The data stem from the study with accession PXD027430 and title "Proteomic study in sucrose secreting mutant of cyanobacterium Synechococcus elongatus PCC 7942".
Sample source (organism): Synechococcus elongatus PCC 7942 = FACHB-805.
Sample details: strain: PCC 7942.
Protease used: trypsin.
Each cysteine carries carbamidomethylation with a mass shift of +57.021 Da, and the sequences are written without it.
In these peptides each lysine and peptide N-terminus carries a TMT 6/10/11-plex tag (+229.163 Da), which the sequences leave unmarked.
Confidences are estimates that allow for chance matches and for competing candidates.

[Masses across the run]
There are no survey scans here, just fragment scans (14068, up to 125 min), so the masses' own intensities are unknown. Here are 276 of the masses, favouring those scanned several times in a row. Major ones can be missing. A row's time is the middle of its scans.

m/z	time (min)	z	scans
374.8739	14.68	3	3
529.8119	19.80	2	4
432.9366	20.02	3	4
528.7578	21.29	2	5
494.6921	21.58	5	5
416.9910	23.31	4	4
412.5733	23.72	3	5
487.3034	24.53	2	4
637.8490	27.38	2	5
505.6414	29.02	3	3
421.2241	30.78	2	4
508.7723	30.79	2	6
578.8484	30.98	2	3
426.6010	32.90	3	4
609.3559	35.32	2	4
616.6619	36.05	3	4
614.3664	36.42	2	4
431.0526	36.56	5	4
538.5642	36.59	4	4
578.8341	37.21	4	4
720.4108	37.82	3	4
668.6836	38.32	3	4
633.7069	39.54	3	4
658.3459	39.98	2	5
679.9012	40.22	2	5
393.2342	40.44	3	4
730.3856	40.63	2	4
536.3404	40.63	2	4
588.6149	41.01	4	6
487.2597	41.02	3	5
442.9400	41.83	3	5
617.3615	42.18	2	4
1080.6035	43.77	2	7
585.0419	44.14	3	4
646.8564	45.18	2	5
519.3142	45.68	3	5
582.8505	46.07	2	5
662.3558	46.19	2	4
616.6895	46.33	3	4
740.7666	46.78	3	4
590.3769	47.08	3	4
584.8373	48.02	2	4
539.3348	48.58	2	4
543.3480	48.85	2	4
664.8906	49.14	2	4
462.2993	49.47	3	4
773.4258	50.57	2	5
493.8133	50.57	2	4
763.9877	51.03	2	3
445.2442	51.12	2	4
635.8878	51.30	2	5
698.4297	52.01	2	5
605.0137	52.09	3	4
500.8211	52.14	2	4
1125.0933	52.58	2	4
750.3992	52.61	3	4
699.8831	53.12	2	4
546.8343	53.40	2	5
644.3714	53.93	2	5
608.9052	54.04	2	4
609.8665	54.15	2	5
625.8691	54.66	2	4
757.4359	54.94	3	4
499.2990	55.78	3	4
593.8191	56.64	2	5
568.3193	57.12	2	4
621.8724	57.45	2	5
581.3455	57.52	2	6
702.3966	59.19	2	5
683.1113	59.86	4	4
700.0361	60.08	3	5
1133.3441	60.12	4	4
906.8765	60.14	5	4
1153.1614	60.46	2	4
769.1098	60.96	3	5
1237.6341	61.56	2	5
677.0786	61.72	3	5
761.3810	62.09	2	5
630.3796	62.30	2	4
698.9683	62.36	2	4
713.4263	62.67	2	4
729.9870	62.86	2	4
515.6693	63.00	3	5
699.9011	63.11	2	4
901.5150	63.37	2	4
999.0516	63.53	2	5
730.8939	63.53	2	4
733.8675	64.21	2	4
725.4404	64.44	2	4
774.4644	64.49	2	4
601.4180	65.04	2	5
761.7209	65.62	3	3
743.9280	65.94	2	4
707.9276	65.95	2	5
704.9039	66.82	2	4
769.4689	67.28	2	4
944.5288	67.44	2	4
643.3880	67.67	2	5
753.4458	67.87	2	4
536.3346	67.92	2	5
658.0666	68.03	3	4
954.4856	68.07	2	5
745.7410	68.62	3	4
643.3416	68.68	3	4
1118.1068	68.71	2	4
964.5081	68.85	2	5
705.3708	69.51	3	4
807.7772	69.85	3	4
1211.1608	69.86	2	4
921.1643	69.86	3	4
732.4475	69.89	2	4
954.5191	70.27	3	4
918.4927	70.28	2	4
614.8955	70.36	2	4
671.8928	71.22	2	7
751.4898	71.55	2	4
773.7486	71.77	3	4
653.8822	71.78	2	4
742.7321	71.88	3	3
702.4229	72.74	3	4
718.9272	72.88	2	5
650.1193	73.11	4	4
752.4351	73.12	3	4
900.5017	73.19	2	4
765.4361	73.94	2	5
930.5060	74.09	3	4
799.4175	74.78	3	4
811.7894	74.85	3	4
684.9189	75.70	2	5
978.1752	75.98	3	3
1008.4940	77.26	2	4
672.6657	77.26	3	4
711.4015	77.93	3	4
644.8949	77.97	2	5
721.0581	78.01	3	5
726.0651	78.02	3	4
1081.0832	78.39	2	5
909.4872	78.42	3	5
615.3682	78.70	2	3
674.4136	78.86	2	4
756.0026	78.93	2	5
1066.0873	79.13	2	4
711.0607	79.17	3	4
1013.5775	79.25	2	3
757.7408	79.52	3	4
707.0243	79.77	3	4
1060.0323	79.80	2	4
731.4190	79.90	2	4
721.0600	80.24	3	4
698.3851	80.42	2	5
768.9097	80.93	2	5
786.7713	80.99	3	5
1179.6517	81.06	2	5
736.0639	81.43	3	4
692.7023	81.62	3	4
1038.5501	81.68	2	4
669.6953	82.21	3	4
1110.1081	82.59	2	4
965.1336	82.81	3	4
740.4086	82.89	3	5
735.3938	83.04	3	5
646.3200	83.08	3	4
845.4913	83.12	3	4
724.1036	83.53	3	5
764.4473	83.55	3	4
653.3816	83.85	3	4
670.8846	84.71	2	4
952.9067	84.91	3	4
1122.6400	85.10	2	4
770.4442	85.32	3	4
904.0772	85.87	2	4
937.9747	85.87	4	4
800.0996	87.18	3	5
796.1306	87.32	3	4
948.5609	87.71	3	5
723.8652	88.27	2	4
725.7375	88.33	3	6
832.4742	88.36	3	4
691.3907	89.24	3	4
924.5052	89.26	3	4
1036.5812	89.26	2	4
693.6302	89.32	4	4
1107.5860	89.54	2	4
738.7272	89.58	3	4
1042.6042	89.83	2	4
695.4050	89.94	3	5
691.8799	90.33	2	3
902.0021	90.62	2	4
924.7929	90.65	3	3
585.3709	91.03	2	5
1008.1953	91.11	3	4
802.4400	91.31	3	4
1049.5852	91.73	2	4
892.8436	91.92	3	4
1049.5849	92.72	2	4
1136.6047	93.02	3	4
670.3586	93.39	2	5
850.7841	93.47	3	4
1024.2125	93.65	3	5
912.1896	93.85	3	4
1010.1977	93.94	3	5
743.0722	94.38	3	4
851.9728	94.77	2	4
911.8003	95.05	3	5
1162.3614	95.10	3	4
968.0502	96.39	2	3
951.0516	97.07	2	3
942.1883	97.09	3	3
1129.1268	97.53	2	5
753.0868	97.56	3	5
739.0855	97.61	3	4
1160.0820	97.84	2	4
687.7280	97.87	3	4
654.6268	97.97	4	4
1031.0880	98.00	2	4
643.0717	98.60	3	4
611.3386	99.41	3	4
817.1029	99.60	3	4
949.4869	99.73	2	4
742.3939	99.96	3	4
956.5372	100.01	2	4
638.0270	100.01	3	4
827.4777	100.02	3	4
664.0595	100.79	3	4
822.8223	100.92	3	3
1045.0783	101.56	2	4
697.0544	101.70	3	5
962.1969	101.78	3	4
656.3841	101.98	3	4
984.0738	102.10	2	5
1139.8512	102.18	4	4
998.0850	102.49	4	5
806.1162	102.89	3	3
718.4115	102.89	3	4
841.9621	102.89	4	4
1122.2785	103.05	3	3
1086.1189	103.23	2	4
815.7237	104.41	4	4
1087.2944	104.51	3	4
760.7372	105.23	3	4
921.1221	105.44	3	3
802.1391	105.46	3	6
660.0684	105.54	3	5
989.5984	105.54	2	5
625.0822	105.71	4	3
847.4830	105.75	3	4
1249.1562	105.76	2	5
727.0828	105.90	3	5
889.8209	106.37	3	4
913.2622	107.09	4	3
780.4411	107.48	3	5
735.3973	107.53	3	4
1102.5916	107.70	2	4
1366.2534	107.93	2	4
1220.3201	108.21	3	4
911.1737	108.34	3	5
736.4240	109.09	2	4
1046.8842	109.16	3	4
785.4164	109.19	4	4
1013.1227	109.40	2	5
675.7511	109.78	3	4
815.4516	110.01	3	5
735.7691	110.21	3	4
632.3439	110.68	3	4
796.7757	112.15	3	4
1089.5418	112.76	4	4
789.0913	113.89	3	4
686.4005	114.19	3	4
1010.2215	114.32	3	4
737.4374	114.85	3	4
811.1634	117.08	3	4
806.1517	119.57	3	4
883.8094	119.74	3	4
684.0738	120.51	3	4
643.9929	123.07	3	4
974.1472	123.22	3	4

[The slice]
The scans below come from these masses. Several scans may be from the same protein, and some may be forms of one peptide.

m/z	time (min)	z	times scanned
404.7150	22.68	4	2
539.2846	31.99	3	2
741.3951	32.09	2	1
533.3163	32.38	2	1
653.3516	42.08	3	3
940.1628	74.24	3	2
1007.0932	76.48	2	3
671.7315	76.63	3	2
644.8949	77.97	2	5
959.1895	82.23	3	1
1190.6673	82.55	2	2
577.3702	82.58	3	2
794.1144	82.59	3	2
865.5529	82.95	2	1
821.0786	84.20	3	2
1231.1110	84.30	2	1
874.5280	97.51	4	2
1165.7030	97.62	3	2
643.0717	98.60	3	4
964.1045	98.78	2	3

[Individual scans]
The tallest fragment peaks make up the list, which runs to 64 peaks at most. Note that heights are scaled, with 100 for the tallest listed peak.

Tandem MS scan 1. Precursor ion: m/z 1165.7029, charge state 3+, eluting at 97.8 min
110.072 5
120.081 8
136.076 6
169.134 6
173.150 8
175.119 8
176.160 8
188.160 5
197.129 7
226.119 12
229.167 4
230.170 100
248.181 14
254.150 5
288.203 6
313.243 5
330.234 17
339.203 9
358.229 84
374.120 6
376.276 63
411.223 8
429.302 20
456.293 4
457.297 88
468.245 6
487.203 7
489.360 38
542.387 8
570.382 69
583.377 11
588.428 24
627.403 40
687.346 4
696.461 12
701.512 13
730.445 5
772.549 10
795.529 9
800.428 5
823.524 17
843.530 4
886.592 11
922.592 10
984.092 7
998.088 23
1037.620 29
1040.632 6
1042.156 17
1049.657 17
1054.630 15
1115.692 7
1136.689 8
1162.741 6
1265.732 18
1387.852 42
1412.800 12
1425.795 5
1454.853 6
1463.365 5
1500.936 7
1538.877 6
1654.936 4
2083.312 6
Top hit: QVIGPVVDVEFPAGKLPQIYNALVIK
Estimated probability: 99%
Protein: ATP synthase subunit beta (atpD, Q31KS4)
Peak annotations:
- 376.28: y1
- 489.36: y2
- 588.43: y3
- 701.51: y4
- 772.55: y5
- 886.59: y6
- 1049.66: y7
- 1162.74: y8
- 1387.85: y10
- 1500.94: y11
- 2083.31: y15
- 1042.16: y15++
- 1115.69: y16++
- 1463.37: y23++
- 358.23: b1
- 457.30: b2
- 570.38: b3
- 627.40: b4
- 823.52: b6
- 922.59: b7
- 1037.62: b8
- 1136.69: b9
- 1265.73: b10
- 1412.80: b11
- 998.09: b15++
- 1054.63: b16++
- 1454.85: y23-NH3++
- 330.23: a1
- 429.30: a2
- 542.39: a3
- 795.53: a6
- 169.13: internal-PV-CO
- 197.13: internal-PV
- 226.12: internal-PQ
- 254.15: internal-GPV
- 339.20: internal-LPQ
- 411.22: internal-PVVD
- 583.38: internal-PAGK
- 687.35: internal-PQIYNA
- 696.46: internal-KLPQ
- 120.08: immonium F
- 136.08: immonium Y
- 230.17: whole tag

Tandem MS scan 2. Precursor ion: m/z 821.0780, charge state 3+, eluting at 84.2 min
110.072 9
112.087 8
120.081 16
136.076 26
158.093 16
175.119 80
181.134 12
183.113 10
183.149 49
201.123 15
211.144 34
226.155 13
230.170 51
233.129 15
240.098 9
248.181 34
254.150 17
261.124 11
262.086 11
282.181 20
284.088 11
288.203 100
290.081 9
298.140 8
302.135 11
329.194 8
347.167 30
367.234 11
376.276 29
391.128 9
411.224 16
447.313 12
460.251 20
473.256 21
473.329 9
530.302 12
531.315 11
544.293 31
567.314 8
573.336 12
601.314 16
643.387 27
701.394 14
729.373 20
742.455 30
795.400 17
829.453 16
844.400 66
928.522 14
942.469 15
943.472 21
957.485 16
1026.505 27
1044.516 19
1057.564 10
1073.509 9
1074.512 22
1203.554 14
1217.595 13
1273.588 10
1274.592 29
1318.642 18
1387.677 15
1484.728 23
Top hit: NEAGQDLSVTCEVQQLLGDR
Estimated probability: 99%
Protein: ATP synthase subunit beta (atpD, Q31KS4)
Peak annotations:
- 175.12: y1
- 347.17: y3
- 460.25: y4
- 573.34: y5
- 701.39: y6
- 829.45: y7
- 928.52: y8
- 1057.56: y9
- 1217.60: y10
- 1318.64: y11
- 473.26: b2
- 544.29: b3
- 601.31: b4
- 729.37: b5
- 844.40: b6
- 957.49: b7
- 1044.52: b8
- 158.09: y1-NH3
- 1026.51: b8-H2O
- 391.13: internal-TCE
- 112.09: immonium R-NH3
- 230.17: whole tag

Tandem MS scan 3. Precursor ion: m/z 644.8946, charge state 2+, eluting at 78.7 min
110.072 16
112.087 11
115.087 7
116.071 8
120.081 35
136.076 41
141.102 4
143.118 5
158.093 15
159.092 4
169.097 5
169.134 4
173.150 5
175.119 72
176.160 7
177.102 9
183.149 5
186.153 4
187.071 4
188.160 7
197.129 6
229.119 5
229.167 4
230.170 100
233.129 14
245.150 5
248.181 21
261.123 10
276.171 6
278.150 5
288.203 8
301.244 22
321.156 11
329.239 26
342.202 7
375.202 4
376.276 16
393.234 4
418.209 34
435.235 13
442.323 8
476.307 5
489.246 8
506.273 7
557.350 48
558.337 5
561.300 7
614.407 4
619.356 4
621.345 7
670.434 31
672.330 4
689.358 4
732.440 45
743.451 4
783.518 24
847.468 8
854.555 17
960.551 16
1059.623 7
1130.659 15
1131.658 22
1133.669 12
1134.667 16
Top hit: VIDLLAPYR
Estimated probability: 99%
Protein: ATP synthase subunit beta (atpD, Q31KS4)
Peak annotations:
- 175.12: y1
- 435.24: y3
- 506.27: y4
- 619.36: y5
- 732.44: y6
- 847.47: y7
- 960.55: y8
- 329.24: b1
- 442.32: b2
- 557.35: b3
- 670.43: b4
- 783.52: b5
- 854.56: b6
- 158.09: y1-NH3
- 321.16: y2-NH3
- 418.21: y3-NH3
- 489.25: y4-NH3
- 301.24: a1
- 141.10: internal-AP-CO
- 169.10: internal-AP
- 229.12: internal-ID
- 233.13: internal-PY-CO
- 261.12: internal-PY
- 342.20: internal-IDL
- 112.09: immonium R-NH3
- 136.08: immonium Y
- 230.17: whole tag

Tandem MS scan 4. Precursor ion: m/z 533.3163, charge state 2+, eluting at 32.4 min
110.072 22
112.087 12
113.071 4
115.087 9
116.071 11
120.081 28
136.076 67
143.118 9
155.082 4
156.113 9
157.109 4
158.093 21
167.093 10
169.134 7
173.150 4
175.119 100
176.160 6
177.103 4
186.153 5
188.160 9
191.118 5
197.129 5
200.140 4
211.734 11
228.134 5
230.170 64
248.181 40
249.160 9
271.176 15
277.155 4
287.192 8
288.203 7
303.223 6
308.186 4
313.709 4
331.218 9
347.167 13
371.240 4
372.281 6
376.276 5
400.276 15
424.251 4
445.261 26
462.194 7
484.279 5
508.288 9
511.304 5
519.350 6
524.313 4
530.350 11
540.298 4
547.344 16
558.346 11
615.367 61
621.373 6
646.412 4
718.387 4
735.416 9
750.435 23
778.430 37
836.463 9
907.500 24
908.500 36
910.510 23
Top hit: TNIGYIR
Estimated probability: 99%
Protein: ATP synthase subunit beta (atpD, Q31KS4)
Peak annotations:
- 175.12: y1
- 288.20: y2
- 508.29: y4
- 621.37: y5
- 735.42: y6
- 331.22: b1
- 445.26: b2
- 558.35: b3
- 615.37: b4
- 778.43: b5
- 157.11: y1-H2O
- 158.09: y1-NH3
- 271.18: y2-NH3
- 718.39: y6-NH3
- 303.22: a1
- 530.35: a3
- 750.44: a5
- 524.31: precursor-H2O++
- 200.14: internal-NI-CO
- 228.13: internal-NI
- 249.16: internal-YI-CO
- 277.16: internal-YI
- 112.09: immonium R-NH3
- 136.08: immonium Y
- 230.17: whole tag

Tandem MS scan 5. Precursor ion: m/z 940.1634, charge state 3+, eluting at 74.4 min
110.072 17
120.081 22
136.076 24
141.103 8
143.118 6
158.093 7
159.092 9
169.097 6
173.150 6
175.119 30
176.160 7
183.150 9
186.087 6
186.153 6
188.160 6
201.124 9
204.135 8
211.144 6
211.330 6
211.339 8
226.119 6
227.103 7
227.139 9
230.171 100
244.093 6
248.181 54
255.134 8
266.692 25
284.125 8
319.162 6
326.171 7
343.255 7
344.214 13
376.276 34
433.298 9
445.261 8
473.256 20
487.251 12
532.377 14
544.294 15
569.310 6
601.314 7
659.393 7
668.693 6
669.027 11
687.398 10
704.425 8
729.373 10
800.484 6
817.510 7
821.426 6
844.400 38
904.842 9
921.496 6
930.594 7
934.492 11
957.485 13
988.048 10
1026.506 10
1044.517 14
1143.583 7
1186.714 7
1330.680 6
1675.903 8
Relative to scan 2, this peptide measures about 357.26 Da heavier. Recurring here: that scan's b2, b3, b4, b5, b6, b7 and b8. Moved by the same mass: that scan's y1 to 532.38 (y2 here), y3 to 704.43 (y4 here), y4 to 817.51 (y5 here), y5 to 930.59 (y6 here), y7 to 1186.71 (y8 here).
Top hit: NEAGQDLSVTCEVQQLLGDRK
Estimated probability: 99%
Protein: ATP synthase subunit beta (atpD, Q31KS4)
Peak annotations:
- 376.28: y1
- 532.38: y2
- 266.69: y2++
- 704.43: y4
- 817.51: y5
- 930.59: y6
- 1186.71: y8
- 1675.90: y12
- 988.05: y15++
- 344.21: b1
- 473.26: b2
- 544.29: b3
- 601.31: b4
- 729.37: b5
- 844.40: b6
- 957.49: b7
- 1044.52: b8
- 1143.58: b9
- 687.40: y4-NH3
- 800.48: y5-NH3
- 1026.51: b8-H2O
- 445.26: a2
- 934.49: precursor-NH3+++
- 230.17: whole tag

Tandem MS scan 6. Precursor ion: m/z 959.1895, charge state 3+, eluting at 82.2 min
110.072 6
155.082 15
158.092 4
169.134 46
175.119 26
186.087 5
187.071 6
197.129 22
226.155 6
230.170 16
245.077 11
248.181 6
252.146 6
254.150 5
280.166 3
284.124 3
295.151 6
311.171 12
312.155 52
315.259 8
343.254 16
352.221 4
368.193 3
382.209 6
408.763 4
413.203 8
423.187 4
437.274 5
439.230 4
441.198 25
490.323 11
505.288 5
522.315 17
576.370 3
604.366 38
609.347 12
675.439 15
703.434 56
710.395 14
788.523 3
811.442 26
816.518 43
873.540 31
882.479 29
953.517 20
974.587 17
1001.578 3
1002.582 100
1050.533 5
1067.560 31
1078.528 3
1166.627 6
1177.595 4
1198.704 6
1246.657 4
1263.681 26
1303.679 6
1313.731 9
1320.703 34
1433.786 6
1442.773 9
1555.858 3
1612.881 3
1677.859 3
Top hit: IFNVLGEPVDELGPVNAATTSPIHR
Estimated probability: 99%
Protein: ATP synthase subunit beta (atpD, Q31KS4)
Peak annotations:
- 175.12: y1
- 522.32: y4
- 609.35: y5
- 710.40: y6
- 811.44: y7
- 882.48: y8
- 953.52: y9
- 1067.56: y10
- 1166.63: y11
- 1263.68: y12
- 1320.70: y13
- 1433.79: y14
- 1677.86: y16
- 343.25: b1
- 490.32: b2
- 604.37: b3
- 703.43: b4
- 816.52: b5
- 873.54: b6
- 1002.58: b7
- 1198.70: b9
- 1313.73: b10
- 1442.77: b11
- 1555.86: b12
- 1612.88: b13
- 158.09: y1-NH3
- 295.15: y2-NH3
- 505.29: y4-NH3
- 1050.53: y10-NH3
- 1246.66: y12-NH3
- 1303.68: y13-NH3
- 315.26: a1
- 576.37: a3
- 675.44: a4
- 788.52: a5
- 974.59: a7
- 155.08: internal-GP
- 169.13: internal-PV-CO
- 186.09: internal-NA
- 187.07: internal-GE
- 197.13: internal-PV
- 245.08: internal-DE
- 254.15: internal-GPV
- 284.12: internal-GEP
- 311.17: internal-PVN
- 312.16: internal-PVD
- 368.19: internal-GPVN
- 382.21: internal-PVNA
- 441.20: internal-EPVD
- 110.07: immonium H
- 230.17: whole tag

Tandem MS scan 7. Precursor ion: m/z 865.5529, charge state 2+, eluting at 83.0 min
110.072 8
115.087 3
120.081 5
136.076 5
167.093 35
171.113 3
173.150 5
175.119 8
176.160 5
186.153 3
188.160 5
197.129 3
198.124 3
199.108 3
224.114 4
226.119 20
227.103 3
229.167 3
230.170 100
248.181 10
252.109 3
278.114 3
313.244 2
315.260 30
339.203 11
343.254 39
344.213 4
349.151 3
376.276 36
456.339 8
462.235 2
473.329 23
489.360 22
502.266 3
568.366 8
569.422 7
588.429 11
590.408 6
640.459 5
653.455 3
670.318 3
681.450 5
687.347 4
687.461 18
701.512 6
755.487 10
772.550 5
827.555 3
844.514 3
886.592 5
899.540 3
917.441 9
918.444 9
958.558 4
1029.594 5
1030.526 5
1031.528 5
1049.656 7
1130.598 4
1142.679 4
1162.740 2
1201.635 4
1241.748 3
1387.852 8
Compared with scan 1, this peptide measures about 1765.00 Da lighter. The peaks in common include that scan's y2, y3, y4, y5, y6, y7, y8 and y10.
Top hit: LPQIYNALVIK
Estimated probability: 99%
Protein: ATP synthase subunit beta (atpD, Q31KS4)
Peak annotations:
- 376.28: y1
- 489.36: y2
- 588.43: y3
- 701.51: y4
- 772.55: y5
- 886.59: y6
- 1049.66: y7
- 1162.74: y8
- 1387.85: y10
- 343.25: b1
- 568.37: b3
- 681.45: b4
- 844.51: b5
- 958.56: b6
- 1029.59: b7
- 1142.68: b8
- 1241.75: b9
- 315.26: a1
- 653.46: a4
- 339.20: internal-PQI
- 349.15: internal-YNA
- 462.24: internal-IYNA
- 502.27: internal-PQIY
- 687.35: internal-PQIYNA
- 136.08: immonium Y
- 230.17: whole tag

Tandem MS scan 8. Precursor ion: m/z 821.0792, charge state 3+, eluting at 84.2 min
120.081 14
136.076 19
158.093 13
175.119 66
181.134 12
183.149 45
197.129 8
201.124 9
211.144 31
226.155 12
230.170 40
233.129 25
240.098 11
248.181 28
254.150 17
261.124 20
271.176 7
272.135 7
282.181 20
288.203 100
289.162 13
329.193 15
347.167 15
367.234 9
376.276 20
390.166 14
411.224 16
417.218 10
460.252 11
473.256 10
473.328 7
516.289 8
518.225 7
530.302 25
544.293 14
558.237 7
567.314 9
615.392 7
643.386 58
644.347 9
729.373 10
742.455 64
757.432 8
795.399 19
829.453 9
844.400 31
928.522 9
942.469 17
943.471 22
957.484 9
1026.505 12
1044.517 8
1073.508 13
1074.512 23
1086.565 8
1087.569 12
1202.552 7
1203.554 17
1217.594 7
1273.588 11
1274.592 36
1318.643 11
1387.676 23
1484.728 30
The same precursor as scan 2 and at about the same time. Recurring here: scan 2's b8, y1, y3, y4, y7, y8, y10 and y11.
Top hit: NEAGQDLSVTCEVQQLLGDR
Estimated probability: 99%
Protein: ATP synthase subunit beta (atpD, Q31KS4)
Peak annotations:
- 175.12: y1
- 347.17: y3
- 460.25: y4
- 829.45: y7
- 928.52: y8
- 1217.59: y10
- 1318.64: y11
- 473.26: b2
- 544.29: b3
- 729.37: b5
- 844.40: b6
- 957.48: b7
- 1044.52: b8
- 158.09: y1-NH3
- 272.14: y2-H2O
- 1026.51: b8-H2O
- 230.17: whole tag

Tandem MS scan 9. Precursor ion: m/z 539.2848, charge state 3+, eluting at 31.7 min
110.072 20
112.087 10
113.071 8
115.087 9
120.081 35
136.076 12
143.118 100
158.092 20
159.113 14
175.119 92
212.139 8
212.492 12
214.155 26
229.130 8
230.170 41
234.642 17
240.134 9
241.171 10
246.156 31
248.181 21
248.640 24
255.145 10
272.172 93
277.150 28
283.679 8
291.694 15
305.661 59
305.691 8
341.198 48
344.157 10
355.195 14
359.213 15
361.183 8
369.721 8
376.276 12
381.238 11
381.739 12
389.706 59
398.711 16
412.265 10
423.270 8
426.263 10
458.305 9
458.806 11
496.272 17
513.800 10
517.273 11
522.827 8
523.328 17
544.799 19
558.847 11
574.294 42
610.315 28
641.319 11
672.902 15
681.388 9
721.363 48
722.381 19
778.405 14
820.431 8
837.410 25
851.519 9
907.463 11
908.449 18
Top hit: EHGGVSVFGGVGER
Estimated probability: 99%
Protein: ATP synthase subunit beta (atpD, Q31KS4)
Peak annotations:
- 175.12: y1
- 361.18: y3
- 517.27: y5
- 574.29: y6
- 721.36: y7
- 820.43: y8
- 907.46: y9
- 359.21: b1
- 496.27: b2
- 248.64: b2++
- 277.15: b3++
- 610.32: b4
- 305.66: b4++
- 355.20: b5++
- 398.71: b6++
- 158.09: y1-NH3
- 344.16: y3-NH3
- 778.41: b6-H2O
- 389.71: b6-H2O++
- 110.07: immonium H
- 112.09: immonium R-NH3
- 120.08: immonium F
- 230.17: whole tag

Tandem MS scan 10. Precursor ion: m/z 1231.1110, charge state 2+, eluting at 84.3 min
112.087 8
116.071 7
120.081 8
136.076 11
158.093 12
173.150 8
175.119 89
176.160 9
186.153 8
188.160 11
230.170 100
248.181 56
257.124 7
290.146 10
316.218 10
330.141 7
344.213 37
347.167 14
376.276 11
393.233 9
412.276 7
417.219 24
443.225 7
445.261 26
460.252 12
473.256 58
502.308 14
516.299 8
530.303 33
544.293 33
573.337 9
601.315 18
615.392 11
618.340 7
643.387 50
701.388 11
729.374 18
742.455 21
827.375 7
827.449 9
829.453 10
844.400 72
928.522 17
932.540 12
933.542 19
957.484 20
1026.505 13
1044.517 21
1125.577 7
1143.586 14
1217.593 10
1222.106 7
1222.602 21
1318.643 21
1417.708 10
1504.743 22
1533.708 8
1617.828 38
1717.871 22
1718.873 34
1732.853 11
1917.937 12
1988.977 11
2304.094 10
Same neutral mass as scan 2, in a different charge state and at about the same time. The peaks in common include that scan's y3, y4, y5, y6, y7, y8, y10 and y11.
Top hit: NEAGQDLSVTCEVQQLLGDR
Estimated probability: 99%
Protein: ATP synthase subunit beta (atpD, Q31KS4)
Peak annotations:
- 175.12: y1
- 290.15: y2
- 347.17: y3
- 460.25: y4
- 573.34: y5
- 701.39: y6
- 829.45: y7
- 928.52: y8
- 1217.59: y10
- 1318.64: y11
- 1417.71: y12
- 1504.74: y13
- 1617.83: y14
- 1732.85: y15
- 1917.94: y17
- 1988.98: y18
- 344.21: b1
- 473.26: b2
- 544.29: b3
- 601.32: b4
- 729.37: b5
- 844.40: b6
- 957.48: b7
- 1044.52: b8
- 1143.59: b9
- 1533.71: b12
- 158.09: y1-NH3
- 330.14: y3-NH3
- 443.23: y4-NH3
- 827.38: b6-NH3
- 1026.51: b8-H2O
- 1125.58: b9-H2O
- 316.22: a1
- 445.26: a2
- 516.30: a3
- 1222.11: precursor-H2O++
- 1222.60: precursor-NH3++
- 257.12: internal-QQ
- 112.09: immonium R-NH3
- 230.17: whole tag

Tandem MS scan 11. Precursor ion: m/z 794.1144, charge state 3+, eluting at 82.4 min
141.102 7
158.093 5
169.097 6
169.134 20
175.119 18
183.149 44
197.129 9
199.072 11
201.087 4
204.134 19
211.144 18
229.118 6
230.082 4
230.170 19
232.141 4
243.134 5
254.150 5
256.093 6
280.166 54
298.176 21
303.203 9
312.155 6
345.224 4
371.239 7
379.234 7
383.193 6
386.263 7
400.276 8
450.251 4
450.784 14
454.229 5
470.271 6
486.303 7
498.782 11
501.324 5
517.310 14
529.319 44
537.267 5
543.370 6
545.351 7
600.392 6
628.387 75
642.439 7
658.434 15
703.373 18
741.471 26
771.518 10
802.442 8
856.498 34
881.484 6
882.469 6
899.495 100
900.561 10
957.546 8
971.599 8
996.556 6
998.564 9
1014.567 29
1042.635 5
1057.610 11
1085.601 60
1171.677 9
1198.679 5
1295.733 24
Top hit: GLEVIDTGAPISVPVGEATLGR
Estimated probability: 99%
Protein: ATP synthase subunit beta (atpD, Q31KS4)
Peak annotations:
- 175.12: y1
- 232.14: y2
- 345.22: y3
- 517.31: y5
- 703.37: y7
- 802.44: y8
- 899.50: y9
- 450.25: y9++
- 998.56: y10
- 1198.68: y12
- 400.28: b2
- 529.32: b3
- 628.39: b4
- 741.47: b5
- 856.50: b6
- 957.55: b7
- 1014.57: b8
- 1085.60: b9
- 1295.73: b11
- 158.09: y1-NH3
- 881.48: y9-H2O
- 882.47: y9-NH3
- 996.56: b8-H2O
- 501.32: a3
- 600.39: a4
- 1057.61: a9
- 141.10: internal-AP-CO
- 169.10: internal-AP
- 169.13: internal-VP-CO
- 183.15: internal-PI-CO
- 197.13: internal-VP
- 201.09: internal-EA
- 211.14: internal-PI
- 229.12: internal-EV
- 243.13: internal-LE
- 254.15: internal-PVG
- 280.17: internal-PIS-H2O
- 298.18: internal-PIS
- 383.19: internal-PVGE
- 454.23: internal-PVGEA
- 230.17: whole tag

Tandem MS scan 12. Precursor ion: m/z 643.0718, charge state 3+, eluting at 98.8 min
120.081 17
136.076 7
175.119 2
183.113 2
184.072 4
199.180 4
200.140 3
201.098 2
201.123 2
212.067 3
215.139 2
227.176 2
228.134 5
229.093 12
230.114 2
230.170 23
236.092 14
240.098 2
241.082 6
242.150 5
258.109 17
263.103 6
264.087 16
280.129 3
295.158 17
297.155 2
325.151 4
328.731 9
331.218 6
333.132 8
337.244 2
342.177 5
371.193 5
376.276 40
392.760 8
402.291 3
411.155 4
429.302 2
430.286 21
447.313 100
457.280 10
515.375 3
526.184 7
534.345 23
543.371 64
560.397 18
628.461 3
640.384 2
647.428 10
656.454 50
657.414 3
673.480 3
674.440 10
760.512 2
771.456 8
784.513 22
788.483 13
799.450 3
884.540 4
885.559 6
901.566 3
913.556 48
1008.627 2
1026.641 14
Top hit: TVLIQELINNIAK
Estimated probability: 99%
Protein: ATP synthase subunit beta (atpD, Q31KS4)
Peak annotations:
- 376.28: y1
- 447.31: y2
- 560.40: y3
- 674.44: y4
- 788.48: y5
- 901.57: y6
- 331.22: b1
- 430.29: b2
- 543.37: b3
- 656.45: b4
- 784.51: b5
- 913.56: b6
- 1026.64: b7
- 429.30: y2-H2O
- 657.41: y4-NH3
- 771.46: y5-NH3
- 884.54: y6-NH3
- 1008.63: b7-H2O
- 402.29: a2
- 515.38: a3
- 628.46: a4
- 885.56: a6
- 199.18: internal-LI-CO
- 200.14: internal-IN-CO
- 201.10: internal-NN-CO
- 227.18: internal-LI
- 228.13: internal-IN
- 229.09: internal-NN
- 230.11: internal-QE-CO
- 240.10: internal-QE-H2O
- 242.15: internal-IQ
- 258.11: internal-QE
- 342.18: internal-INN
- 371.19: internal-IQE
- 230.17: whole tag

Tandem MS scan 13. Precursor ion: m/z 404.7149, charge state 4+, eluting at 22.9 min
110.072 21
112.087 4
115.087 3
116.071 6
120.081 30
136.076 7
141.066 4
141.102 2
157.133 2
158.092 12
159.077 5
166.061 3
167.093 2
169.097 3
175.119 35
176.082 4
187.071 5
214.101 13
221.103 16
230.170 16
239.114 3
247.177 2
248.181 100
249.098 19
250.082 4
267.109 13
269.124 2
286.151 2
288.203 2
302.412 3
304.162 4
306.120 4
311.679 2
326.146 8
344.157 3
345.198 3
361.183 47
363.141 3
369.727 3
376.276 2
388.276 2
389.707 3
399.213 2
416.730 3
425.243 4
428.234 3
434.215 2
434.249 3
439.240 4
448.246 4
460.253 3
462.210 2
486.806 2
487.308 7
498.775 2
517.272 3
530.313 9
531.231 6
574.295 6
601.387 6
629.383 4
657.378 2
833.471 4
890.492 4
Same neutral mass as scan 9, at another charge, but 9 min earlier. Shared peaks include scan 9's y1, y3, y5 and y6.
Top hit: EHGGVSVFGGVGER
Estimated probability: 99%
Protein: ATP synthase subunit beta (atpD, Q31KS4)
Peak annotations:
- 175.12: y1
- 304.16: y2
- 361.18: y3
- 460.25: y4
- 517.27: y5
- 574.30: y6
- 448.25: b7++
- 158.09: y1-NH3
- 286.15: y2-H2O
- 344.16: y3-NH3
- 389.71: b6-H2O++
- 439.24: b7-H2O++
- 110.07: immonium H
- 112.09: immonium R-NH3
- 120.08: immonium F
- 230.17: whole tag

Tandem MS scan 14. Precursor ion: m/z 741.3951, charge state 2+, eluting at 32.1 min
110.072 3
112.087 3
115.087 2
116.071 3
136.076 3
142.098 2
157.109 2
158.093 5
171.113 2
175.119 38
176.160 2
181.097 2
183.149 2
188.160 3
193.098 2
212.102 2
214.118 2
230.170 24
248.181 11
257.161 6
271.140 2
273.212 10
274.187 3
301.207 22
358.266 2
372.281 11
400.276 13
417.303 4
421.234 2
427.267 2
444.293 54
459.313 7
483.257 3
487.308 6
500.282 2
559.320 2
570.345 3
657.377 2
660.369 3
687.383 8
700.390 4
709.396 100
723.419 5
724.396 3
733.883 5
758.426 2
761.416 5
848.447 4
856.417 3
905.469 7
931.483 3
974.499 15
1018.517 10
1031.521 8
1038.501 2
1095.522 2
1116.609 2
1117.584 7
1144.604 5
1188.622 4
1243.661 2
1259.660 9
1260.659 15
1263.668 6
Top hit: AVSM[+15.9949]STTDGLVR
Estimated probability: 99%
Protein: ATP synthase subunit beta (atpD, Q31KS4)
Peak annotations:
- 175.12: y1
- 274.19: y2
- 444.29: y4
- 559.32: y5
- 660.37: y6
- 761.42: y7
- 848.45: y8
- 301.21: b1
- 400.28: b2
- 487.31: b3
- 1038.50: b8
- 1095.52: b9
- 157.11: y1-H2O
- 158.09: y1-NH3
- 257.16: y2-NH3
- 427.27: y4-NH3
- 931.48: y9-CH4SO
- 1018.52: y10-CH4SO
- 1117.58: y11-CH4SO
- 570.35: b4-CH4SO
- 657.38: b5-CH4SO
- 758.43: b6-CH4SO
- 905.47: b7-H2O
- 974.50: b8-CH4SO
- 1031.52: b9-CH4SO
- 1144.60: b10-CH4SO
- 273.21: a1
- 372.28: a2
- 459.31: a3
- 709.40: precursor-CH4SO++
- 112.09: immonium R-NH3
- 230.17: whole tag

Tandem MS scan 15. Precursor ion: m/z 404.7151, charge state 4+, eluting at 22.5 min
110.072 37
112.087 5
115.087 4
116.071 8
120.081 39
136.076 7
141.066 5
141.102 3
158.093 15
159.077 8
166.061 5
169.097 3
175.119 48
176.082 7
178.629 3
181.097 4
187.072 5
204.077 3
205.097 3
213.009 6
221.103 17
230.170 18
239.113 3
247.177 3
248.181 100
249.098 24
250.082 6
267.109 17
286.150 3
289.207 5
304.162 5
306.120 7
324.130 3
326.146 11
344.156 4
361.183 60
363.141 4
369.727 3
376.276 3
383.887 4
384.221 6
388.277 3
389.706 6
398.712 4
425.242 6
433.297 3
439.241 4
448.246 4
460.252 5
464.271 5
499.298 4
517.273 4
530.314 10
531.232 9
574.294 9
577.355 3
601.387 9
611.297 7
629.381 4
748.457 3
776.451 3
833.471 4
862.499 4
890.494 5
Same precursor as scan 13 and at about the same time. Recurring here: scan 13's b7++, y1, y2, y3, y4, y5 and y6.
Top hit: EHGGVSVFGGVGER
Estimated probability: 99%
Protein: ATP synthase subunit beta (atpD, Q31KS4)
Peak annotations:
- 175.12: y1
- 304.16: y2
- 361.18: y3
- 181.10: y3++
- 460.25: y4
- 517.27: y5
- 574.29: y6
- 398.71: b6++
- 448.25: b7++
- 158.09: y1-NH3
- 286.15: y2-H2O
- 344.16: y3-NH3
- 389.71: b6-H2O++
- 439.24: b7-H2O++
- 110.07: immonium H
- 112.09: immonium R-NH3
- 120.08: immonium F
- 230.17: whole tag

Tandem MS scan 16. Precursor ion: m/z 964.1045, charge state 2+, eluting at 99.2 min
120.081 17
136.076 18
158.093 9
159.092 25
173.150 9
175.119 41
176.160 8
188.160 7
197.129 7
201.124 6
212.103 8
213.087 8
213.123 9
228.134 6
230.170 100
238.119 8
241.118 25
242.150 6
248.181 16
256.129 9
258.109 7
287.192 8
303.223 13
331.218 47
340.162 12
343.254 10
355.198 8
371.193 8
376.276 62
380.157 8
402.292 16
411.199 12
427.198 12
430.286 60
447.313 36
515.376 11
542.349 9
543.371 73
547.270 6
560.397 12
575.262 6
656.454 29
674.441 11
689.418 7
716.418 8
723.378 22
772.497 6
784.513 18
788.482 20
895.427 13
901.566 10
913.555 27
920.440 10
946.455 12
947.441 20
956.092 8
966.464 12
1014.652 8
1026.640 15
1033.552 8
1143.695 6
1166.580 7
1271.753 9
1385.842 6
The same neutral mass as scan 12, in a different charge state and at about the same time. The peaks in common include scan 12's b6, b7, y1, y2, y3, y4, y5 and y6.
Top hit: TVLIQELINNIAK
Estimated probability: 99%
Protein: ATP synthase subunit beta (atpD, Q31KS4)
Peak annotations:
- 376.28: y1
- 447.31: y2
- 560.40: y3
- 674.44: y4
- 788.48: y5
- 901.57: y6
- 1014.65: y7
- 1143.70: y8
- 1271.75: y9
- 331.22: b1
- 430.29: b2
- 543.37: b3
- 656.45: b4
- 784.51: b5
- 913.56: b6
- 1026.64: b7
- 303.22: a1
- 402.29: a2
- 515.38: a3
- 228.13: internal-IN
- 242.15: internal-IQ
- 258.11: internal-QE
- 371.19: internal-IQE
- 230.17: whole tag

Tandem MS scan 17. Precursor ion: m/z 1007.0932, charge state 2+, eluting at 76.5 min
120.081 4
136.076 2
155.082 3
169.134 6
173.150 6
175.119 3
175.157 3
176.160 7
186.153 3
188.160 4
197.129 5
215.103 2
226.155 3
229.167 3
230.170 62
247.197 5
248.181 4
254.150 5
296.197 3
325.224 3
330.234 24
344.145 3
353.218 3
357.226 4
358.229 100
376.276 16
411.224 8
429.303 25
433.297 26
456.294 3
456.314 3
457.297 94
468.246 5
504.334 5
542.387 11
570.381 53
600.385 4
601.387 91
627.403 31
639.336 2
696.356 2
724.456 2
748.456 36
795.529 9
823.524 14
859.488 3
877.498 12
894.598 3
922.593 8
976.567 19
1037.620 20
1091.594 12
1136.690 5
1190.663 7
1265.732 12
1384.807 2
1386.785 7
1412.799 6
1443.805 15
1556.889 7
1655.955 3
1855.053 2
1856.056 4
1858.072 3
Relative to scan 1, the neutral mass is about 1481.92 Da lighter. The peaks in common include that scan's b4, b6, b7, b8, b9, b10, b11 and y1. Moved by the same mass: that scan's y15 to 601.39 (y4 here).
Top hit: QVIGPVVDVEFPAGK
Estimated probability: 99%
Protein: ATP synthase subunit beta (atpD, Q31KS4)
Peak annotations:
- 376.28: y1
- 433.30: y2
- 504.33: y3
- 601.39: y4
- 748.46: y5
- 877.50: y6
- 976.57: y7
- 1091.59: y8
- 1190.66: y9
- 1386.79: y11
- 1443.81: y12
- 1556.89: y13
- 1655.96: y14
- 358.23: b1
- 457.30: b2
- 570.38: b3
- 627.40: b4
- 724.46: b5
- 823.52: b6
- 922.59: b7
- 1037.62: b8
- 1136.69: b9
- 1265.73: b10
- 1412.80: b11
- 859.49: y6-H2O
- 330.23: a1
- 429.30: a2
- 542.39: a3
- 795.53: a6
- 894.60: a7
- 1384.81: a11
- 155.08: internal-GP
- 169.13: internal-PV-CO
- 197.13: internal-PV
- 215.10: internal-VD
- 254.15: internal-GPV
- 296.20: internal-PVV
- 344.15: internal-DVE
- 353.22: internal-GPVV
- 411.22: internal-PVVD
- 639.34: internal-PVVDVE
- 120.08: immonium F
- 230.17: whole tag

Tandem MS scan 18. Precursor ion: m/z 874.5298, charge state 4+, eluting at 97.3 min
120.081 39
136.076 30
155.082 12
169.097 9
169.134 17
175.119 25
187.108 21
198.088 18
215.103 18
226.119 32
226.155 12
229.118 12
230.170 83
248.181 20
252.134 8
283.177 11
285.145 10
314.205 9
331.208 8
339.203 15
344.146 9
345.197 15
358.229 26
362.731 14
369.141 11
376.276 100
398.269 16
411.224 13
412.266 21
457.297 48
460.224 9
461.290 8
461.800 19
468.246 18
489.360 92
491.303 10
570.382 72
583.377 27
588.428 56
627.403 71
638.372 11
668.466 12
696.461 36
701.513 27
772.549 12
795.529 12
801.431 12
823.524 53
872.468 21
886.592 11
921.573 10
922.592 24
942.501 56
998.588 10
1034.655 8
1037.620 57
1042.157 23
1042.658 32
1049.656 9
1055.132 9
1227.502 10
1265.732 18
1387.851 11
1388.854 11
The same neutral mass as scan 1, at another charge and at about the same time. Shared peaks include that scan's y2, y3, y4, y5, y6, y7, y10 and y15++.
Top hit: QVIGPVVDVEFPAGKLPQIYNALVIK
Estimated probability: 99%
Protein: ATP synthase subunit beta (atpD, Q31KS4)
Peak annotations:
- 376.28: y1
- 489.36: y2
- 588.43: y3
- 701.51: y4
- 772.55: y5
- 886.59: y6
- 1049.66: y7
- 1387.85: y10
- 1042.16: y15++
- 358.23: b1
- 457.30: b2
- 570.38: b3
- 627.40: b4
- 823.52: b6
- 922.59: b7
- 1037.62: b8
- 1265.73: b10
- 795.53: a6
- 155.08: internal-GP
- 169.10: internal-PA
- 187.11: internal-VD-CO
- 215.10: internal-VD
- 226.12: internal-PQ
- 229.12: internal-VE
- 339.20: internal-LPQ
- 344.15: internal-DVE
- 411.22: internal-PVVD
- 583.38: internal-PAGK
- 696.46: internal-KLPQ
- 120.08: immonium F
- 136.08: immonium Y
- 230.17: whole tag
- 1042.66: y15++ M+1
- 1388.85: y10 M+1

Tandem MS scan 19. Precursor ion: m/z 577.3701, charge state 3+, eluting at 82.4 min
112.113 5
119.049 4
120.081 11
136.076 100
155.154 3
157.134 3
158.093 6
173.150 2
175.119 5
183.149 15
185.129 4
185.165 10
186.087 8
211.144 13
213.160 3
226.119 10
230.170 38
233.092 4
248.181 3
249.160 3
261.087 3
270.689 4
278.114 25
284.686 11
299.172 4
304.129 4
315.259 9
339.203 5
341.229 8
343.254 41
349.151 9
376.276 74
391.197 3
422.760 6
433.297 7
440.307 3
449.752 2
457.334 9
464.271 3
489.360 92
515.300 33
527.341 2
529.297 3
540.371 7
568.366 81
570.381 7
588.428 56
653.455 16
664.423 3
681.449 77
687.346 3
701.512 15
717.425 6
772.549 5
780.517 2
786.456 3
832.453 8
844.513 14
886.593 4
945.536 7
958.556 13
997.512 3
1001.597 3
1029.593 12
Same neutral mass as scan 7, in a different charge state. Shared peaks include scan 7's b6, b7, y1, y2, y3, y4, y5 and y6.
Top hit: LPQIYNALVIK
Estimated probability: 99%
Protein: ATP synthase subunit beta (atpD, Q31KS4)
Peak annotations:
- 376.28: y1
- 489.36: y2
- 588.43: y3
- 701.51: y4
- 772.55: y5
- 886.59: y6
- 343.25: b1
- 440.31: b2
- 568.37: b3
- 681.45: b4
- 844.51: b5
- 958.56: b6
- 1029.59: b7
- 664.42: b4-NH3
- 315.26: a1
- 540.37: a3
- 653.46: a4
- 1001.60: a7
- 157.13: internal-AL-CO
- 158.09: internal-NA-CO
- 185.13: internal-AL
- 185.17: internal-LV-CO
- 186.09: internal-NA
- 213.16: internal-LV
- 226.12: internal-PQ
- 278.11: internal-YN
- 299.17: internal-NAL
- 339.20: internal-PQI
- 349.15: internal-YNA
- 391.20: internal-IYN
- 687.35: internal-PQIYNA
- 136.08: immonium Y
- 230.17: whole tag

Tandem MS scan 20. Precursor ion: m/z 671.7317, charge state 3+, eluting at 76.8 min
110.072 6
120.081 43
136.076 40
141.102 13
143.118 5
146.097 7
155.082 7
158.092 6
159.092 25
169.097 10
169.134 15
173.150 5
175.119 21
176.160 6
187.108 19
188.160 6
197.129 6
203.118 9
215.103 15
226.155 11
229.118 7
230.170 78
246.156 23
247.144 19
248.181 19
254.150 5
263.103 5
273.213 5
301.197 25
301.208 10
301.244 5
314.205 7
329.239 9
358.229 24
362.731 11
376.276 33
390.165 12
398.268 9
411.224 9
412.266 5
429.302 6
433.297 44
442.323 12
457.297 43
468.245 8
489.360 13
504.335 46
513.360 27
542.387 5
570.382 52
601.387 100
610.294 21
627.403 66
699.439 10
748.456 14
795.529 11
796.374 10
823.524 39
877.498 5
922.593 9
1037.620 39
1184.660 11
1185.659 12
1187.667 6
Same neutral mass as scan 17, at another charge and at about the same time. Shared peaks include that scan's b7, b8, y1, y2, y3, y4, y5 and y6.
Top hit: QVIGPVVDVEFPAGK
Estimated probability: 99%
Protein: ATP synthase subunit beta (atpD, Q31KS4)
Peak annotations:
- 376.28: y1
- 433.30: y2
- 504.34: y3
- 601.39: y4
- 301.20: y4++
- 748.46: y5
- 877.50: y6
- 358.23: b1
- 457.30: b2
- 570.38: b3
- 627.40: b4
- 823.52: b6
- 922.59: b7
- 1037.62: b8
- 429.30: a2
- 542.39: a3
- 795.53: a6
- 141.10: internal-PA-CO
- 155.08: internal-GP
- 169.10: internal-PA
- 169.13: internal-PV-CO
- 187.11: internal-VD-CO
- 197.13: internal-PV
- 215.10: internal-VD
- 229.12: internal-VE
- 254.15: internal-GPV
- 411.22: internal-PVVD
- 120.08: immonium F
- 230.17: whole tag
Probably co-isolated: VIAWYDNEWGYSQR, charge 3, m/z 672.67; its peaks: y1 175.12, b2 442.32, b3 513.36, y5 610.29, b4 699.44, y6 796.37

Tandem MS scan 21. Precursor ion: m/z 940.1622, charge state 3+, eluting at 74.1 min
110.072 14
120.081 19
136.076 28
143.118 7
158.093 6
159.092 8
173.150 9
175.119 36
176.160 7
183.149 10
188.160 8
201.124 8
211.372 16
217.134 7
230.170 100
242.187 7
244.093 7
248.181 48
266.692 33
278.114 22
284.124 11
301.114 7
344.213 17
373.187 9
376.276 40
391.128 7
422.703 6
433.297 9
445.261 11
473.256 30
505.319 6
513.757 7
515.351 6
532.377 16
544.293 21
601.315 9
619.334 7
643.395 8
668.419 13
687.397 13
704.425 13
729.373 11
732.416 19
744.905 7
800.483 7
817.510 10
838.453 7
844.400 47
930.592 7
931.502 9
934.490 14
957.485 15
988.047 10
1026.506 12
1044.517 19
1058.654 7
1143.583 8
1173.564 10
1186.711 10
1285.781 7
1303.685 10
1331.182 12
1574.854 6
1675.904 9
The same precursor as scan 5 and at about the same time. The peaks in common include that scan's y2, y2++, y4, y5, y6, y8, y12 and y15++.
Top hit: NEAGQDLSVTCEVQQLLGDRK
Estimated probability: 99%
Protein: ATP synthase subunit beta (atpD, Q31KS4)
Peak annotations:
- 376.28: y1
- 532.38: y2
- 266.69: y2++
- 704.43: y4
- 817.51: y5
- 930.59: y6
- 1058.65: y7
- 1186.71: y8
- 1285.78: y9
- 643.40: y9++
- 1574.85: y11
- 1675.90: y12
- 838.45: y12++
- 931.50: y14++
- 988.05: y15++
- 344.21: b1
- 473.26: b2
- 544.29: b3
- 601.32: b4
- 729.37: b5
- 844.40: b6
- 957.49: b7
- 1044.52: b8
- 1143.58: b9
- 515.35: y2-NH3
- 687.40: y4-NH3
- 800.48: y5-NH3
- 1026.51: b8-H2O
- 445.26: a2
- 934.49: precursor-NH3+++
- 201.12: internal-LS
- 244.09: internal-QD
- 301.11: internal-GQD
- 391.13: internal-TCE
- 230.17: whole tag

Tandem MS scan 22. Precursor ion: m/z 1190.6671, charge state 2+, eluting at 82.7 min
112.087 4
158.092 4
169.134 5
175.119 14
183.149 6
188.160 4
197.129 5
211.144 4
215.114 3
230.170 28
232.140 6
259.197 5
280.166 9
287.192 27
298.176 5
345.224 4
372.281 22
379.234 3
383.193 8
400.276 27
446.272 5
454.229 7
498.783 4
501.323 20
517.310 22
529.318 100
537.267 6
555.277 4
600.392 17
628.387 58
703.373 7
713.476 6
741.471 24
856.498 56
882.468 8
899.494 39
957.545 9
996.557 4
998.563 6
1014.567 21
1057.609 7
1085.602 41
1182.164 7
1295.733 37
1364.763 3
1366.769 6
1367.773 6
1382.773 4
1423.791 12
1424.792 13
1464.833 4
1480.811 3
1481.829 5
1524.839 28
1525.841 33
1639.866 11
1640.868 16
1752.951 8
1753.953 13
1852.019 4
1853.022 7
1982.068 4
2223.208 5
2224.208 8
Same neutral mass as scan 11, at another charge and at about the same time. Shared peaks include that scan's b11, y1, y2, y3, y5, y7, y9 and y10.
Top hit: GLEVIDTGAPISVPVGEATLGR
Estimated probability: 99%
Protein: ATP synthase subunit beta (atpD, Q31KS4)
Peak annotations:
- 175.12: y1
- 232.14: y2
- 345.22: y3
- 446.27: y4
- 517.31: y5
- 703.37: y7
- 899.49: y9
- 998.56: y10
- 1366.77: y14
- 1423.79: y15
- 1524.84: y16
- 1639.87: y17
- 1752.95: y18
- 1852.02: y19
- 287.19: b1
- 400.28: b2
- 529.32: b3
- 628.39: b4
- 741.47: b5
- 856.50: b6
- 957.55: b7
- 1014.57: b8
- 1085.60: b9
- 1295.73: b11
- 1382.77: b12
- 1481.83: b13
- 158.09: y1-NH3
- 215.11: y2-NH3
- 882.47: y9-NH3
- 996.56: b8-H2O
- 1364.76: b12-H2O
- 259.20: a1
- 372.28: a2
- 501.32: a3
- 600.39: a4
- 713.48: a5
- 1057.61: a9
- 1182.16: precursor-NH3++
- 169.13: internal-VP-CO
- 183.15: internal-PI-CO
- 197.13: internal-VP
- 211.14: internal-PI
- 280.17: internal-PIS-H2O
- 298.18: internal-PIS
- 383.19: internal-PVGE
- 454.23: internal-PVGEA
- 555.28: internal-PVGEAT
- 112.09: immonium R-NH3
- 230.17: whole tag
- 1367.77: y14 M+1
- 1424.79: y15 M+1
- 1525.84: y16 M+1
- 1640.87: y17 M+1
- 1753.95: y18 M+1
- 1853.02: y19 M+1

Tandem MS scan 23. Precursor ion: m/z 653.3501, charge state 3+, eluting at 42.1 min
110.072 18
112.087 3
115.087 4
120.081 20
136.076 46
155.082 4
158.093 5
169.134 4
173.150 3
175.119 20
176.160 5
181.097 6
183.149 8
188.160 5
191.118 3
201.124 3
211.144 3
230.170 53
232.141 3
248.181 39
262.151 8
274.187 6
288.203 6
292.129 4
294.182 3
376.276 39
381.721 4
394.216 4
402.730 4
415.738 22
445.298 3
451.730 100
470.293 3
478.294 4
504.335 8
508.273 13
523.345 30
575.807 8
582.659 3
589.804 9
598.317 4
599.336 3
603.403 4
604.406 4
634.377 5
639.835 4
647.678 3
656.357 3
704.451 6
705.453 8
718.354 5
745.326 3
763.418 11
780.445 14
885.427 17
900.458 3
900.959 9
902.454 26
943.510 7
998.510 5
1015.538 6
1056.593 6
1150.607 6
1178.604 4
Top hit: TREGNDLYQEFK
Estimated probability: 99%
Protein: ATP synthase subunit beta (atpD, Q31KS4)
Peak annotations:
- 376.28: y1
- 523.35: y2
- 780.45: y4
- 943.51: y5
- 1056.59: y6
- 394.22: b5++
- 902.45: b6
- 451.73: b6++
- 1015.54: b7
- 508.27: b7++
- 1178.60: b8
- 589.80: b8++
- 718.35: b10++
- 634.38: y3-H2O
- 763.42: y4-NH3
- 381.72: y4-H2O++
- 470.29: b2-NH3
- 599.34: b3-NH3
- 656.36: b4-NH3
- 885.43: b6-NH3
- 998.51: b7-NH3
- 1150.61: a8
- 647.68: precursor-NH3+++
- 292.13: internal-YQ
- 112.09: immonium R-NH3
- 120.08: immonium F
- 136.08: immonium Y
- 230.17: whole tag

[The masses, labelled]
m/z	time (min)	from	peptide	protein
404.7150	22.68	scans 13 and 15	EHGGVSVFGGVGER	atpD
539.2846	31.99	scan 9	EHGGVSVFGGVGER	atpD
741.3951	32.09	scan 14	AVSM[+15.9949]STTDGLVR	atpD
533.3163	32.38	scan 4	TNIGYIR	atpD
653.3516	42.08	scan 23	TREGNDLYQEFK	atpD
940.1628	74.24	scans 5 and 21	NEAGQDLSVTCEVQQLLGDRK	atpD
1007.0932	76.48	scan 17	QVIGPVVDVEFPAGK	atpD
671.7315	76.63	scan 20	QVIGPVVDVEFPAGK	atpD
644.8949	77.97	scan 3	VIDLLAPYR	atpD
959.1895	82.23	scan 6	IFNVLGEPVDELGPVNAATTSPIHR	atpD
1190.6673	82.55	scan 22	GLEVIDTGAPISVPVGEATLGR	atpD
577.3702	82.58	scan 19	LPQIYNALVIK	atpD
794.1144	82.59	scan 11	GLEVIDTGAPISVPVGEATLGR	atpD
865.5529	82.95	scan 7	LPQIYNALVIK	atpD
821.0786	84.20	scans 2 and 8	NEAGQDLSVTCEVQQLLGDR	atpD
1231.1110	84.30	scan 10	NEAGQDLSVTCEVQQLLGDR	atpD
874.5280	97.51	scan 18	QVIGPVVDVEFPAGKLPQIYNALVIK	atpD
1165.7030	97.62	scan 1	QVIGPVVDVEFPAGKLPQIYNALVIK	atpD
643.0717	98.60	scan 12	TVLIQELINNIAK	atpD
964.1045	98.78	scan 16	TVLIQELINNIAK	atpD

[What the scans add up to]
- Scans 1, 2, 3, 4, 5, 6, 7, 8, 9, 10, 11, 12, 13, 14, 15, 16, 17, 18, 19, 20, 21, 22 and 23: 13 peptides of ATP synthase subunit beta (atpD, Q31KS4). These scans cover residues 8-40, 43-63, 66-124, 145-153 and 169-207 of its 484 residues.